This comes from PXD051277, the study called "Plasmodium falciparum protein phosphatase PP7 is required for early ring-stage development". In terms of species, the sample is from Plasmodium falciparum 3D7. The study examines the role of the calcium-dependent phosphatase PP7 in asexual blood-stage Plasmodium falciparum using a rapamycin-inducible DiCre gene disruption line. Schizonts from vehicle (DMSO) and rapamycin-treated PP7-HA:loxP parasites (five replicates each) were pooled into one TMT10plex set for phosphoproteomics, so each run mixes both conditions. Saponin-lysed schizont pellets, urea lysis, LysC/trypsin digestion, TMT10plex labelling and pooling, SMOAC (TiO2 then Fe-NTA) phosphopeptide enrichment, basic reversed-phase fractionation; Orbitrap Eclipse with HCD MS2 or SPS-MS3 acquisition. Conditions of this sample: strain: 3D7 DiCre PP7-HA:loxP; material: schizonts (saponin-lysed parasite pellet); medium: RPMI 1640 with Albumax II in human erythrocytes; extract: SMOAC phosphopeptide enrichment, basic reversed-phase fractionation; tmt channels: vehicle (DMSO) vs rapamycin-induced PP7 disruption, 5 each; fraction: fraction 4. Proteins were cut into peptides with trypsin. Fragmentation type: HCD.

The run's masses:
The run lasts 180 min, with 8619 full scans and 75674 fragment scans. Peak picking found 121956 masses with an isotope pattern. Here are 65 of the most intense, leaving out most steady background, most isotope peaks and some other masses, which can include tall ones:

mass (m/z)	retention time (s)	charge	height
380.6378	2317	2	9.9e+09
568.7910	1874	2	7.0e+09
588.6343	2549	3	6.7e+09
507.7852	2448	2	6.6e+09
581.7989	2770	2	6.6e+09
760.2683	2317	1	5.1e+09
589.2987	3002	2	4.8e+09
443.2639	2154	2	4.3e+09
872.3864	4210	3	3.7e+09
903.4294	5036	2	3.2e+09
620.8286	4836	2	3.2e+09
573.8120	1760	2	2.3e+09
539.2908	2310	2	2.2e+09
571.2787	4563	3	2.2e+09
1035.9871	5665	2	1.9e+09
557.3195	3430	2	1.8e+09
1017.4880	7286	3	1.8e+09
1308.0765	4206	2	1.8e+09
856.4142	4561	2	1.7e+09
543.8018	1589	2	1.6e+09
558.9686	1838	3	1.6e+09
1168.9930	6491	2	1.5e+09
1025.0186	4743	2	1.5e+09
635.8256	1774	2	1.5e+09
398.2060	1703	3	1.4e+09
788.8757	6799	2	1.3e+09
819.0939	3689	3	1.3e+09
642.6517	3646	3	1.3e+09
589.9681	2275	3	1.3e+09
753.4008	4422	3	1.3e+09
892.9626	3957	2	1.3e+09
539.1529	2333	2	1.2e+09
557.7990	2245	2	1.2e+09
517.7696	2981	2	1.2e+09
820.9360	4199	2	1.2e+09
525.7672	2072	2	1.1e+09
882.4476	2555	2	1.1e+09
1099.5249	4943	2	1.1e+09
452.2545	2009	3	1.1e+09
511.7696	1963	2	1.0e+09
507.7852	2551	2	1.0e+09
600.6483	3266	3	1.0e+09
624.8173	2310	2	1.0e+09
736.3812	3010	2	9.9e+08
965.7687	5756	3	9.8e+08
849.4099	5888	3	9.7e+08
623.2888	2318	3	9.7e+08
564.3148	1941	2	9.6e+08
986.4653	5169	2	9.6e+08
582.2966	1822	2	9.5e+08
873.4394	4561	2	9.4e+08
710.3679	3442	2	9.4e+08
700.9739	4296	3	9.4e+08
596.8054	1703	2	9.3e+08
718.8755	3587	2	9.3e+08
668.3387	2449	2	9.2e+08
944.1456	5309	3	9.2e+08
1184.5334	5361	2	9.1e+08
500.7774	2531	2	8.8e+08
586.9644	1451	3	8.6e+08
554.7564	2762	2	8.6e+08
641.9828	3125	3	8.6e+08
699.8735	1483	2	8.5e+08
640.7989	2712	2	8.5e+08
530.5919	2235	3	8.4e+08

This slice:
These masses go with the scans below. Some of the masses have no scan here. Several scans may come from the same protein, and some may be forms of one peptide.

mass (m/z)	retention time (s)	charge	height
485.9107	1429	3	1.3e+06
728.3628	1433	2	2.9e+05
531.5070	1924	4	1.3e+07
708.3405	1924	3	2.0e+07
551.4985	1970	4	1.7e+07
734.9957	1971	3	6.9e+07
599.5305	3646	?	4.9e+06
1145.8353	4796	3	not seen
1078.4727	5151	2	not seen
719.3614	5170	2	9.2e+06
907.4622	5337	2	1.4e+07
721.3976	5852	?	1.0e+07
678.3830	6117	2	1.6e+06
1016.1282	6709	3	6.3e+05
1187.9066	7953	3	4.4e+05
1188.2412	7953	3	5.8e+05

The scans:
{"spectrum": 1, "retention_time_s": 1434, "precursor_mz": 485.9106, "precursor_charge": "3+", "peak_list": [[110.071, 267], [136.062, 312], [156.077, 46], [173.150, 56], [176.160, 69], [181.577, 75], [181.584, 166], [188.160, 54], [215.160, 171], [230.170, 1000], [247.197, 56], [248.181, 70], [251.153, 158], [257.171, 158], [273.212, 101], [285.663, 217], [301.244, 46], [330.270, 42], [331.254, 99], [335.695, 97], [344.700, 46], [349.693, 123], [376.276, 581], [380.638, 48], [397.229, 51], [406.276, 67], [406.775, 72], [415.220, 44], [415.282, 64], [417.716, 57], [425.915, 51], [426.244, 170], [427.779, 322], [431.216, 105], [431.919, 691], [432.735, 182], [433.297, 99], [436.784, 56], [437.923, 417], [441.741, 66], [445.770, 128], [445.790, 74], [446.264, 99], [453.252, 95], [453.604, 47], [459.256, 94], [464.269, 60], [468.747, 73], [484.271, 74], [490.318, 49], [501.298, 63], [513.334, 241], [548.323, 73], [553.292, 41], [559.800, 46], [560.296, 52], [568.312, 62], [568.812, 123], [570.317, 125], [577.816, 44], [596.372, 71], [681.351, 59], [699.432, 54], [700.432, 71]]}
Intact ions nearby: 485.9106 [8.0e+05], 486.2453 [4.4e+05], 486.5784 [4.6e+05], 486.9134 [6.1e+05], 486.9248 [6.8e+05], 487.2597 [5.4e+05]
Identified fragments:
ion	m/z
y1 +K(tmt)	376.276
y2 +H	513.334
y2++	257.171
b2 +(tmt)-RD	501.298
b2++	251.153
y3-CH4SO	596.372
b2-NH3	484.271
b3-H3PO4	570.317
b3-H3PO4++	285.663
b4-H3PO4++	349.693
prec-H3PO4+++	453.252
immonium H	110.071
cleaved tag	230.170
Sequence: (tmt)-RDS(ph)QM(ox)HK(tmt), confident

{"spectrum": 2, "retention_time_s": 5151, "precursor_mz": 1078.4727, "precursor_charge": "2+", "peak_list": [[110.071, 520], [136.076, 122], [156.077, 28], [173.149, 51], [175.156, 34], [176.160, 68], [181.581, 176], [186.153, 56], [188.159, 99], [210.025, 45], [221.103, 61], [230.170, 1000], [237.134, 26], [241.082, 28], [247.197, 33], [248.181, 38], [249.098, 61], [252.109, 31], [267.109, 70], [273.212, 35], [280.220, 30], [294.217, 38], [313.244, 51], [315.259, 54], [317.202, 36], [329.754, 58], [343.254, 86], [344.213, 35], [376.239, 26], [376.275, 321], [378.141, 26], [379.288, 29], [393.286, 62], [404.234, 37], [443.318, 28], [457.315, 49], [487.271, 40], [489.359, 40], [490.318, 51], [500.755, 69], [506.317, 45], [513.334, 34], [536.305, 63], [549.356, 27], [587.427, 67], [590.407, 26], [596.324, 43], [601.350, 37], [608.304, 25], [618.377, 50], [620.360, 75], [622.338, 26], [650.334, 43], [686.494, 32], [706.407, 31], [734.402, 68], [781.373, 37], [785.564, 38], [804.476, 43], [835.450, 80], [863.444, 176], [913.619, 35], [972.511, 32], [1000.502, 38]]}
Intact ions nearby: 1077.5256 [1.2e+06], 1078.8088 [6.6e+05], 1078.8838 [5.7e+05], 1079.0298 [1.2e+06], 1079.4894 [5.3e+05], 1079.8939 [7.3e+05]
Identified fragments: no assignments
Sequence: no reliable match

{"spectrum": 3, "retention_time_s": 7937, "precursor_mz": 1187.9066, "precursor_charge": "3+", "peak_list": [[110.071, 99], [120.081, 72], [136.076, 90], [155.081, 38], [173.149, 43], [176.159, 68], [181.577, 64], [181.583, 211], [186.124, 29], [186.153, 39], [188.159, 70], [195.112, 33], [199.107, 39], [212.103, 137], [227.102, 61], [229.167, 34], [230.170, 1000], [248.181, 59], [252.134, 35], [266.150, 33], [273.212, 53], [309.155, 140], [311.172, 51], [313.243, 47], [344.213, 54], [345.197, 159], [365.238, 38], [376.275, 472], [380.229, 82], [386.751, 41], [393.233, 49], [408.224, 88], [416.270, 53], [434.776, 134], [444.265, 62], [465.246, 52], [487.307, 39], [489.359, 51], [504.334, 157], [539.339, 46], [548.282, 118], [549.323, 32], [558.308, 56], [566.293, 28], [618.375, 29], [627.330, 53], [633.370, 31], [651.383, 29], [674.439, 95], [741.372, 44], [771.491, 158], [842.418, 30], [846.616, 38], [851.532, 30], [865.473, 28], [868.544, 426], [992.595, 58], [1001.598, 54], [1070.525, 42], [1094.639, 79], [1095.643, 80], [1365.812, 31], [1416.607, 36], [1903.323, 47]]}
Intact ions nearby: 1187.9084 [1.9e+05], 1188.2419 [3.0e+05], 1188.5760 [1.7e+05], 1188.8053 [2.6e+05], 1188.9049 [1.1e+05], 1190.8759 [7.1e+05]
Identified fragments:
ion	m/z
y1 +K(tmt)	376.275
y2 +Q	504.334
y4 +GI	674.439
y5 +P	771.491
y6 +P	868.544
y6++	434.776
y8 +PE	1094.639
b1 +(tmt)-D	345.197
b2 +V	444.265
b3 +N	558.308
y2-NH3	487.307
b4-H3PO4	627.330
b5-H3PO4	741.372
b6-H3PO4	842.418
b8-H3PO4	1070.525
a2	416.270
internal PPG	252.134
internal PPN	309.155
internal PNV	311.172
internal PPNV	408.224
internal PPNVG	465.246
internal PPNVGT	566.293
immonium F	120.081
cleaved tag	230.170
y8 isotope	1095.643
Sequence: (tmt)-DVNS(ph)NTLDDDDFEPPNVGTIPEPPGIQK(tmt), likely; or (tmt)-DVNSNT(ph)LDDDDFEPPNVGTIPEPPGIQK(tmt), unlikely
The doubt is over which residue is modified.

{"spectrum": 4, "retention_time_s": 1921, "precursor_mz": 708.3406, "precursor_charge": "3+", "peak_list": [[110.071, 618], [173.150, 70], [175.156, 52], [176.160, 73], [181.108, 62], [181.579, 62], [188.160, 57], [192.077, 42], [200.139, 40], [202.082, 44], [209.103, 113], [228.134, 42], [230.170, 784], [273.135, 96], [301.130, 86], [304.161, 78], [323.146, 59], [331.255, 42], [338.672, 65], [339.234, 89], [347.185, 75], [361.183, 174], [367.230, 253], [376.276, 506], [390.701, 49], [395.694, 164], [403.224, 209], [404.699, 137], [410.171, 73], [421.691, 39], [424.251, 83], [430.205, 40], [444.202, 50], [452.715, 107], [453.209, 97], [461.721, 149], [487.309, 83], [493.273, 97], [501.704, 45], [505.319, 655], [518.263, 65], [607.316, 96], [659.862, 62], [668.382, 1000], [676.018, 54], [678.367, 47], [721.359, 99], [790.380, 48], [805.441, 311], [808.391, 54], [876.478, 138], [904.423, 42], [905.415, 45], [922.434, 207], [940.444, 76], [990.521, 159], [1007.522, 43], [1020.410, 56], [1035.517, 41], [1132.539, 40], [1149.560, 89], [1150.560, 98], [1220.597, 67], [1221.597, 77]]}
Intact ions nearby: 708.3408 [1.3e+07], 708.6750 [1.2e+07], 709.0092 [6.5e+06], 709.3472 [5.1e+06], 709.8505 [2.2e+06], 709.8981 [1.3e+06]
Identified fragments:
ion	m/z
y1 +K(tmt)	376.276
y2 +E	505.319
y3 +Y	668.382
y4 +H	805.441
y4++	403.224
y5 +A	876.478
y6 +N	990.521
b1 +(tmt)-H	367.230
b2 +G	424.251
b5++ +S(ph)NN	410.171
b7 +SN	1020.410
y2-H2O	487.309
b3-H3PO4	493.273
b4-H3PO4	607.316
b4-H3PO4++	304.161
b5-H3PO4	721.359
b5-H3PO4++	361.183
b6-H3PO4	808.391
b6-H3PO4++	404.699
b7-H3PO4	922.434
b7-H3PO4++	461.721
b7-H2O++	501.704
b8-H3PO4	1035.517
b8-H3PO4++	518.263
b9-H3PO4	1149.560
b10-H3PO4	1220.597
a1	339.234
internal AH-CO	181.108
internal NI-CO	200.139
internal NS	202.082
internal AH	209.103
internal NI	228.134
internal HY-CO	273.135
internal HY	301.130
internal NAH	323.146
immonium H	110.071
cleaved tag	230.170
b9-H3PO4 isotope	1150.560
b10-H3PO4 isotope	1221.597
Sequence: (tmt)-HGS(ph)NNSNINAHYEK(tmt), confident

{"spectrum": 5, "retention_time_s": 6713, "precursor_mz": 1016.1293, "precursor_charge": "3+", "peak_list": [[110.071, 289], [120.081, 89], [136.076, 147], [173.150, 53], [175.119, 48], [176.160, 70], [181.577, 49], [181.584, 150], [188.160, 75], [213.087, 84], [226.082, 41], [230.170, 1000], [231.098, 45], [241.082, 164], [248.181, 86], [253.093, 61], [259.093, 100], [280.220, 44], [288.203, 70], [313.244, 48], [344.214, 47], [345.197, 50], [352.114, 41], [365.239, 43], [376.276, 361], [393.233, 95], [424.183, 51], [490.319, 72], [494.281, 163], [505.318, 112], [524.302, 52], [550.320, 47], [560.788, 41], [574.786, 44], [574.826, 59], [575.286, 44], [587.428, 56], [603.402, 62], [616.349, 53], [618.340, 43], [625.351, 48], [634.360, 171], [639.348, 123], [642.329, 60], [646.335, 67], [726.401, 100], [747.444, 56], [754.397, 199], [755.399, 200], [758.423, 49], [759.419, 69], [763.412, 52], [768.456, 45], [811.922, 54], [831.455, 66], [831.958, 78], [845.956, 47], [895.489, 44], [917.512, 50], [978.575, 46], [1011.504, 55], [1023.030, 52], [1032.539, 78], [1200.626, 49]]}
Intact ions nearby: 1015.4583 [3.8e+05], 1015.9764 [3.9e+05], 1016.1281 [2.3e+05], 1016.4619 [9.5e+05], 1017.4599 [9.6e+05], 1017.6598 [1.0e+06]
Identified fragments: no assignments
Sequence: unassigned

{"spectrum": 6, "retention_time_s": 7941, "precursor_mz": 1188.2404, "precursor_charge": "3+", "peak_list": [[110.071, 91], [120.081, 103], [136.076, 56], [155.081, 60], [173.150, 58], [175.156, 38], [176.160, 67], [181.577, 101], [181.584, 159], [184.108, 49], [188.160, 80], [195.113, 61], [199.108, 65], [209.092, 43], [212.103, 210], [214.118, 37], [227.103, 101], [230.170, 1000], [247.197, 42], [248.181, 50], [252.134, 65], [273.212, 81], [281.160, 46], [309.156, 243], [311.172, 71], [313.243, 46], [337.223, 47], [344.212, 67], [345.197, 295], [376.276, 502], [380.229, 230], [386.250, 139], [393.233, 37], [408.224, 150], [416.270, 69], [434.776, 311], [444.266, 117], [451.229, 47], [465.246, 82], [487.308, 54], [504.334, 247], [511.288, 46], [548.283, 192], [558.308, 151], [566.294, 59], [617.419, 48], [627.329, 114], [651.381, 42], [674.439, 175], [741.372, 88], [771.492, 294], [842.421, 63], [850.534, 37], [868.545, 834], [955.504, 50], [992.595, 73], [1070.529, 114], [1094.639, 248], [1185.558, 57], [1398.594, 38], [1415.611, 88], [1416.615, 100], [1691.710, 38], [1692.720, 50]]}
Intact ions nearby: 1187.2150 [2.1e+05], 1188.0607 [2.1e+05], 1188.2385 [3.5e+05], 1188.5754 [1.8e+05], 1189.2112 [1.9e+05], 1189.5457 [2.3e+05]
Identified fragments:
ion	m/z
y1 +K(tmt)	376.276
y2 +Q	504.334
y3 +I	617.419
y4 +G	674.439
y5 +P	771.492
y5++	386.250
y6 +P	868.545
y6++	434.776
y8 +PE	1094.639
b1 +(tmt)-D	345.197
b2 +V	444.266
b3 +N	558.308
y2-NH3	487.308
b4-H3PO4	627.329
b5-H3PO4	741.372
b6-H3PO4	842.421
b7-H3PO4	955.504
b8-H3PO4	1070.529
b9-H3PO4	1185.558
b11-H3PO4	1415.611
b13-H3PO4	1691.710
a2	416.270
internal PG	155.081
internal PN-CO	184.108
internal PP	195.113
internal EP-CO	199.108
internal EP-H2O	209.092
internal PN	212.103
internal VN	214.118
internal EP	227.103
internal PPG	252.134
internal PPN	309.156
internal PNV	311.172
internal PPNV	408.224
internal PPNVG	465.246
internal PPNVGT	566.294
immonium F	120.081
cleaved tag	230.170
b11-H3PO4 isotope	1416.615
b13-H3PO4 isotope	1692.720
Sequence: (tmt)-DVNS(ph)NTLDDDDFEPPNVGTIPEPPGIQK(tmt) via the M+1 peak, likely; or (tmt)-DVNSNT(ph)LDDDDFEPPNVGTIPEPPGIQK(tmt) via the M+1 peak, unlikely
The doubt is over which residue is modified.

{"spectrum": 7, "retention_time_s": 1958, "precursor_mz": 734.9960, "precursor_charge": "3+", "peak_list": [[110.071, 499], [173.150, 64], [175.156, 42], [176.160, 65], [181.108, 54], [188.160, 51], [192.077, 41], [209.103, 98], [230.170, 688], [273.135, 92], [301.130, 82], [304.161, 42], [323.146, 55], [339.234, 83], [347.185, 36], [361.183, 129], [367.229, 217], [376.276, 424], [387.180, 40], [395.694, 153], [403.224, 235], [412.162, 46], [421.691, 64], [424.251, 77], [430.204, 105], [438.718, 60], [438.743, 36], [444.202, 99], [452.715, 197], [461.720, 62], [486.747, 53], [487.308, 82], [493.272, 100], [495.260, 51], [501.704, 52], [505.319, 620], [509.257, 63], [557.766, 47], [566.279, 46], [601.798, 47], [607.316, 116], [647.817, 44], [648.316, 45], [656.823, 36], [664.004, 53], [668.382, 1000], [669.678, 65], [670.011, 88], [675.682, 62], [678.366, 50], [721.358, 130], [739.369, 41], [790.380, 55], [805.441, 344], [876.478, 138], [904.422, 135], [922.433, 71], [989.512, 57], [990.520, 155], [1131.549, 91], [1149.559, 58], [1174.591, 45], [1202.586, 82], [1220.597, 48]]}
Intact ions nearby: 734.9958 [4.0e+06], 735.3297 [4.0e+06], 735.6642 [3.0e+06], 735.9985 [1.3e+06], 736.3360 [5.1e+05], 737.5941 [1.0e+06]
Relative to scan 4, this peptide measures about 79.97 Da heavier. Recurring here: that scan's b2, y1, y2, y3, y4, y4++, y5 and y6.
Identified fragments:
ion	m/z
y1 +K(tmt)	376.276
y2 +E	505.319
y3 +Y	668.382
y4 +H	805.441
y4++	403.224
y5 +A	876.478
y5++	438.743
y6 +N	990.520
b1 +(tmt)-H	367.229
b2 +G	424.251
y2-H2O	487.308
b3-H3PO4	493.272
b4-H3PO4	607.316
b4-H3PO4++	304.161
b5-H3PO4	721.358
b5-H3PO4++	361.183
b7-H3PO4++	501.704
a1	339.234
internal AH-CO	181.108
internal AH	209.103
internal HY-CO	273.135
internal HY	301.130
internal NAH	323.146
immonium H	110.071
cleaved tag	230.170
Sequence: (tmt)-HGS(ph)NNS(ph)NINAHYEK(tmt), confident

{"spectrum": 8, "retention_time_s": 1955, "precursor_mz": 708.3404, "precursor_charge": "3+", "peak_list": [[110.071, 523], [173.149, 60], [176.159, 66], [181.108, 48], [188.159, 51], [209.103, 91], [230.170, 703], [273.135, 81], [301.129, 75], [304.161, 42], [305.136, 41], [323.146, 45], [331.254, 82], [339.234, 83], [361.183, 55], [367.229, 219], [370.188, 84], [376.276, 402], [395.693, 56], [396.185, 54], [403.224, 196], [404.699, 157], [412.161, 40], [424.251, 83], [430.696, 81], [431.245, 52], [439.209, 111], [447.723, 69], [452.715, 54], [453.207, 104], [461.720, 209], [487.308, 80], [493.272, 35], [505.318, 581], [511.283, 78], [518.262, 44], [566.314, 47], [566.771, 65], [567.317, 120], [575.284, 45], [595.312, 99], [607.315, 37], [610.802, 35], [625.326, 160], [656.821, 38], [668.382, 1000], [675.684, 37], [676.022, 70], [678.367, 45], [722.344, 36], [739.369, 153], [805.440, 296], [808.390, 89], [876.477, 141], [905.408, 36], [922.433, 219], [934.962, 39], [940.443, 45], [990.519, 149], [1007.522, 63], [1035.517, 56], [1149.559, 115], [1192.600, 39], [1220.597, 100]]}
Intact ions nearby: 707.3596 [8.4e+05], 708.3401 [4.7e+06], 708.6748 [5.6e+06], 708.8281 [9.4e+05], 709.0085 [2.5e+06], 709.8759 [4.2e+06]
Same precursor as scan 4. A modification may sit on another residue here, which would move the fragments between the two sites. Recurring here: scan 4's b2, y1, y2, y3, y4, y4++, y5 and y6.
Identified fragments:
ion	m/z
y1 +K(tmt)	376.276
y2 +E	505.318
y3 +Y	668.382
y4 +H	805.440
y4++	403.224
y5 +A	876.477
y6 +N	990.519
b1 +(tmt)-H	367.229
b2 +G	424.251
b3 +S	511.283
b4 +N	625.326
b5 +N	739.369
b5++	370.188
y2-H2O	487.308
b3-H2O	493.272
b4-H2O	607.315
b4-H2O++	304.161
b5-NH3	722.344
b5-H2O++	361.183
b6-H3PO4	808.390
b6-H3PO4++	404.699
b7-H3PO4	922.433
b7-H3PO4++	461.720
b8-H3PO4	1035.517
b8-H3PO4++	518.262
b9-H3PO4	1149.559
b9-H3PO4++	575.284
b10-H3PO4	1220.597
b10-H3PO4++	610.802
a1	339.234
prec-H3PO4+++	675.684
internal AH-CO	181.108
internal AH	209.103
internal HY-CO	273.135
internal HY	301.129
internal NAH	323.146
immonium H	110.071
cleaved tag	230.170
prec-H3PO4+++ isotope	676.022
Sequence: (tmt)-HGSNNS(ph)NINAHYEK(tmt), confident

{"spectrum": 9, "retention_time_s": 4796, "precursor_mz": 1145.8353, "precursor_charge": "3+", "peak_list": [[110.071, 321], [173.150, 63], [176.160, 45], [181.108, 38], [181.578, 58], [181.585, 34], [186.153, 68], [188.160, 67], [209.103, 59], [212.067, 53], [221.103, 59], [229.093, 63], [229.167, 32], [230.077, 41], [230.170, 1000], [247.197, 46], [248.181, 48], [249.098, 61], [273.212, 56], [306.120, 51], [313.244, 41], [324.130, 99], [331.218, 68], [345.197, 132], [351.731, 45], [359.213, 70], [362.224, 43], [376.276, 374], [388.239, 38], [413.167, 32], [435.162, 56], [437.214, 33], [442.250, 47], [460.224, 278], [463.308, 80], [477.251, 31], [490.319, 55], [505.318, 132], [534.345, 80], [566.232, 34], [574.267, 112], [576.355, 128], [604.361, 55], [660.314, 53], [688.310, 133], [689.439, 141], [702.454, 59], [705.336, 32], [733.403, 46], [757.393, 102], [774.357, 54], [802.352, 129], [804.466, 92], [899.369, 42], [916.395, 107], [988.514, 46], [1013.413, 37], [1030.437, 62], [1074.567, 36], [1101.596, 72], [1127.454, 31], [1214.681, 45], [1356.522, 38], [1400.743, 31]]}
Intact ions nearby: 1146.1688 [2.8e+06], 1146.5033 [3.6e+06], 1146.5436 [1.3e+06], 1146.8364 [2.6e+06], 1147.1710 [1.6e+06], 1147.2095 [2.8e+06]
Identified fragments: no assignments
Sequence: unassigned

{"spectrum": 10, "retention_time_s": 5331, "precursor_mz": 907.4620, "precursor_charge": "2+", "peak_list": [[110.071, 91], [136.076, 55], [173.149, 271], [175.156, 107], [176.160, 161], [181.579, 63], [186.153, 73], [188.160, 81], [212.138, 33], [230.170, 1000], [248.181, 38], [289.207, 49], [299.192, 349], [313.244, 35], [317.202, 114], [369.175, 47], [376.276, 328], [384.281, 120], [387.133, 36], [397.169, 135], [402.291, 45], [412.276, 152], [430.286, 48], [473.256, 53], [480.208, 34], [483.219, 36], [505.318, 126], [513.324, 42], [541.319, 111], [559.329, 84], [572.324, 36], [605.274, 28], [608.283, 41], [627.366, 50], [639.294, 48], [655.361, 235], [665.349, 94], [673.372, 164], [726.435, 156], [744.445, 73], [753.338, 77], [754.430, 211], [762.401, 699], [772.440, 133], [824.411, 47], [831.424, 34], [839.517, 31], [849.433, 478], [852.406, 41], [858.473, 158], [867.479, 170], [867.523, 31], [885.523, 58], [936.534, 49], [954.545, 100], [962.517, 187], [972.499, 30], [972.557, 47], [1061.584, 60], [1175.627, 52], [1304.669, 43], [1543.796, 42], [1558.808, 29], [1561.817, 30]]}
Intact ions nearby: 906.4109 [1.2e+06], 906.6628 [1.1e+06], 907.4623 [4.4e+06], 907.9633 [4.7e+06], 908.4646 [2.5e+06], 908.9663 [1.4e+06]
Identified fragments:
ion	m/z
y1 +K(tmt)	376.276
y2 +E	505.318
y3 +C(cam)	665.349
y4 +P	762.401
y5 +S	849.433
y6 +I	962.517
y7 +V	1061.584
y8 +N	1175.627
y9 +E	1304.669
b1 +(tmt)-S(ph)	397.169
b3 +IE	639.294
b4 +N	753.338
b5 +V	852.406
y5-H2O	831.424
b2-H3PO4	412.276
b3-H3PO4	541.319
b4-H3PO4	655.361
b5-H3PO4	754.430
b7-H3PO4	954.545
a1	369.175
a5	824.411
prec-H3PO4++	858.473
internal PC(cam)E	387.133
cleaved tag	230.170
Sequence: (tmt)-S(ph)IENVISPC(cam)EK(tmt), confident

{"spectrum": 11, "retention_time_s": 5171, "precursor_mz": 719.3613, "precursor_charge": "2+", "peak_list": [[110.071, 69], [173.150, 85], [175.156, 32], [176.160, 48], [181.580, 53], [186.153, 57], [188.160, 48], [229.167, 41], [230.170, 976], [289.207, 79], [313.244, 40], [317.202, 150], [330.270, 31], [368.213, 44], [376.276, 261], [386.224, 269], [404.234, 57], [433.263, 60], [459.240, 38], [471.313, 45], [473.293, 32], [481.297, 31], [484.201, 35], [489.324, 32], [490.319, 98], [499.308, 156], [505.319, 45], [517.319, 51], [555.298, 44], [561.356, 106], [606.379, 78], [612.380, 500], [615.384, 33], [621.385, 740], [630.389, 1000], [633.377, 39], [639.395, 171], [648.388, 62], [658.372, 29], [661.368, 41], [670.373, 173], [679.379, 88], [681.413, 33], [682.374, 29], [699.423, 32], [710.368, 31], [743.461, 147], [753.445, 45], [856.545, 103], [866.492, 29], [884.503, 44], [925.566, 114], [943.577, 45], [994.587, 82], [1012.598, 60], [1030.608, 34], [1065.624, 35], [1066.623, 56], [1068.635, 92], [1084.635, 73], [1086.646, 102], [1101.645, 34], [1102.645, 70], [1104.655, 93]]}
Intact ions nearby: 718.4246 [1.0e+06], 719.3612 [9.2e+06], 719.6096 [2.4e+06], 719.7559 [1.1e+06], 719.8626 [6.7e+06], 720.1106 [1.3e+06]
Identified fragments:
ion	m/z
y1 +K(tmt)	376.276
y2 +N	490.319
y3 +A	561.356
b1 +(tmt)-S	317.202
b2 +S(ph)	484.201
b4 +LI	710.368
y2-NH3	473.293
y5-H3PO4	743.461
y6-H3PO4	856.545
b2-H3PO4	386.224
b3-H3PO4	499.308
a1	289.207
a4	682.374
prec-H3PO4++	670.373
cleaved tag	230.170
Sequence: (tmt)-SS(ph)LIS(ph)ANK(tmt), likely; or (tmt)-SS(ph)IIS(ph)ANK(tmt), unlikely; or (tmt)-S(ph)SLIS(ph)ANK(tmt), unlikely

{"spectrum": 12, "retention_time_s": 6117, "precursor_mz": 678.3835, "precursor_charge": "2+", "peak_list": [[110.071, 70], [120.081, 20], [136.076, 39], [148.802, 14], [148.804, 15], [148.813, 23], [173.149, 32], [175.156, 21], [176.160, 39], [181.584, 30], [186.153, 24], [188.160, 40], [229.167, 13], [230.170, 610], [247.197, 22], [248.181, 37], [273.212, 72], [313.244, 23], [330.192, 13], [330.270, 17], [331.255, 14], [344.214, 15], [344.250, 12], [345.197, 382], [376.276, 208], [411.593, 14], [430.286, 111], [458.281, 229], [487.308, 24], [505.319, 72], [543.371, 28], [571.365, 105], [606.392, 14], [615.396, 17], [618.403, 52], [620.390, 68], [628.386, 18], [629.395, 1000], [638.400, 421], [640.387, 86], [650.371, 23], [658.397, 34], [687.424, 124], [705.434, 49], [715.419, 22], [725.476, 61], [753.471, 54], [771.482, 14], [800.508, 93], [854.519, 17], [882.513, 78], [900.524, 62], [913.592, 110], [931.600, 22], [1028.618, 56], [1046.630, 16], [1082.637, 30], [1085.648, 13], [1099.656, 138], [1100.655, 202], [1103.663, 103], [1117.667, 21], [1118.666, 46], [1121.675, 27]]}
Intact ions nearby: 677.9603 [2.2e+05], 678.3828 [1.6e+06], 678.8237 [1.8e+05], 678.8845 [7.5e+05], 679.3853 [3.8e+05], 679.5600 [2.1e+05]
Identified fragments:
ion	m/z
y1 +K(tmt)	376.276
y2 +E	505.319
y3 +L	618.403
b1 +(tmt)-D	345.197
b2 +L	458.281
b3 +I	571.365
y2-H2O	487.308
y4-H3PO4	687.424
y4-H3PO4++	344.214
y5-H3PO4	800.508
y6-H3PO4	913.592
b4-H3PO4	640.387
b5-H3PO4	753.471
b6-H3PO4	882.513
a2	430.286
a3	543.371
prec-H3PO4++	629.395
cleaved tag	230.170
Sequence: (tmt)-DLIS(ph)LEK(tmt), possible; or (tmt)-DLLS(ph)IEK(tmt), possible
These differ only by I and L, which have the same mass.

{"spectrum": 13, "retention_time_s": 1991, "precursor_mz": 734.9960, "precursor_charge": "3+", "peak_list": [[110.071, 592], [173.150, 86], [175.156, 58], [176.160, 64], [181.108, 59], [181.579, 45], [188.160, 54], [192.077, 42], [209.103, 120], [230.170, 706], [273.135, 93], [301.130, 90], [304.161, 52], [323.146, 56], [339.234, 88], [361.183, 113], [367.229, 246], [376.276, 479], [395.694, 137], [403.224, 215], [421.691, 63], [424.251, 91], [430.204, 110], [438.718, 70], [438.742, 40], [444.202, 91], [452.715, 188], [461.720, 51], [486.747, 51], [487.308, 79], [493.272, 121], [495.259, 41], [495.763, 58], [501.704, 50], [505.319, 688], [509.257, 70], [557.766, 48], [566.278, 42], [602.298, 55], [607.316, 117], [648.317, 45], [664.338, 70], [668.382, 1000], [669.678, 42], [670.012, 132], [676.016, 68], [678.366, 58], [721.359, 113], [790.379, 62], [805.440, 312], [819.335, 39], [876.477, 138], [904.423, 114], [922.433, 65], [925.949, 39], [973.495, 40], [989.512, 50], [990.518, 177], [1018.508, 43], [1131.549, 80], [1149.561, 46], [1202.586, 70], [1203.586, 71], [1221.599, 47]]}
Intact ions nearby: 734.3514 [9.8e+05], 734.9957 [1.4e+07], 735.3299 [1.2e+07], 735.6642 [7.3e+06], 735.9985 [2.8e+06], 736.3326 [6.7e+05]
Same precursor as scan 7. Shared peaks include that scan's y1, y2, y3, y4, y4++, y5, y5++ and y6.
Identified fragments:
ion	m/z
y1 +K(tmt)	376.276
y2 +E	505.319
y3 +Y	668.382
y4 +H	805.440
y4++	403.224
y5 +A	876.477
y5++	438.742
y6 +N	990.518
y6++	495.763
b1 +(tmt)-H	367.229
b2 +G	424.251
b5 +S(ph)NN	819.335
y2-H2O	487.308
y6-NH3	973.495
b3-H3PO4	493.272
b4-H3PO4	607.316
b4-H3PO4++	304.161
b5-H3PO4	721.359
b5-H3PO4++	361.183
b7-H3PO4++	501.704
a1	339.234
internal AH-CO	181.108
internal AH	209.103
internal HY-CO	273.135
internal HY	301.130
internal NAH	323.146
immonium H	110.071
cleaved tag	230.170
Sequence: (tmt)-HGS(ph)NNS(ph)NINAHYEK(tmt), confident

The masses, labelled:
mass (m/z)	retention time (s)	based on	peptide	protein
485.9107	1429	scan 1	(tmt)-RDS(ph)QM(ox)HK(tmt)	Bromodomain protein 2, putative (Q8I5S4)
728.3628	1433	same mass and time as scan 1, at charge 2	(tmt)-RDS(ph)QM(ox)HK(tmt)	Bromodomain protein 2, putative (Q8I5S4)
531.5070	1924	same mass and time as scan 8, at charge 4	(tmt)-HGSNNS(ph)NINAHYEK(tmt)	Bromodomain protein 2, putative (Q8I5S4)
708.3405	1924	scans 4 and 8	(tmt)-HGSNNS(ph)NINAHYEK(tmt)	Bromodomain protein 2, putative (Q8I5S4)
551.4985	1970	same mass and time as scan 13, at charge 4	(tmt)-HGS(ph)NNS(ph)NINAHYEK(tmt)	Bromodomain protein 2, putative (Q8I5S4)
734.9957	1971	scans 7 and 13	(tmt)-HGS(ph)NNS(ph)NINAHYEK(tmt)	Bromodomain protein 2, putative (Q8I5S4)
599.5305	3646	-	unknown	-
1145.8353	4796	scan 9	unknown	-
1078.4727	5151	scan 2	unknown	-
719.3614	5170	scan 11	(tmt)-SS(ph)LIS(ph)ANK(tmt) (site uncertain)	Bromodomain protein 2, putative (Q8I5S4)
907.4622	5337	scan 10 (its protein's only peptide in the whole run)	(tmt)-S(ph)IENVISPC(cam)EK(tmt)	Dihydrouridine synthase, putative (Q8I2W5) (rests on one peptide)
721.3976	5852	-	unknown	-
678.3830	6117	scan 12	(tmt)-DLIS(ph)LEK(tmt) (I or L uncertain)	Bromodomain protein 2, putative (Q8I5S4)
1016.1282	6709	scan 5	unknown	-
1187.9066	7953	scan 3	(tmt)-DVNS(ph)NTLDDDDFEPPNVGTIPEPPGIQK(tmt) (site uncertain)	Bromodomain protein 2, putative (Q8I5S4)
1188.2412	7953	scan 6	(tmt)-DVNS(ph)NTLDDDDFEPPNVGTIPEPPGIQK(tmt) via the M+1 peak (site uncertain)	Bromodomain protein 2, putative (Q8I5S4)

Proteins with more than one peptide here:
- Scans 1, 3, 4, 6, 7, 8, 11, 12 and 13: 5 peptides of Bromodomain protein 2, putative (PF3D7_1212900, Q8I5S4). These scans cover residues 693-699, 772-799, 856-862, 883-890 and 914-927 of its 1088 residues.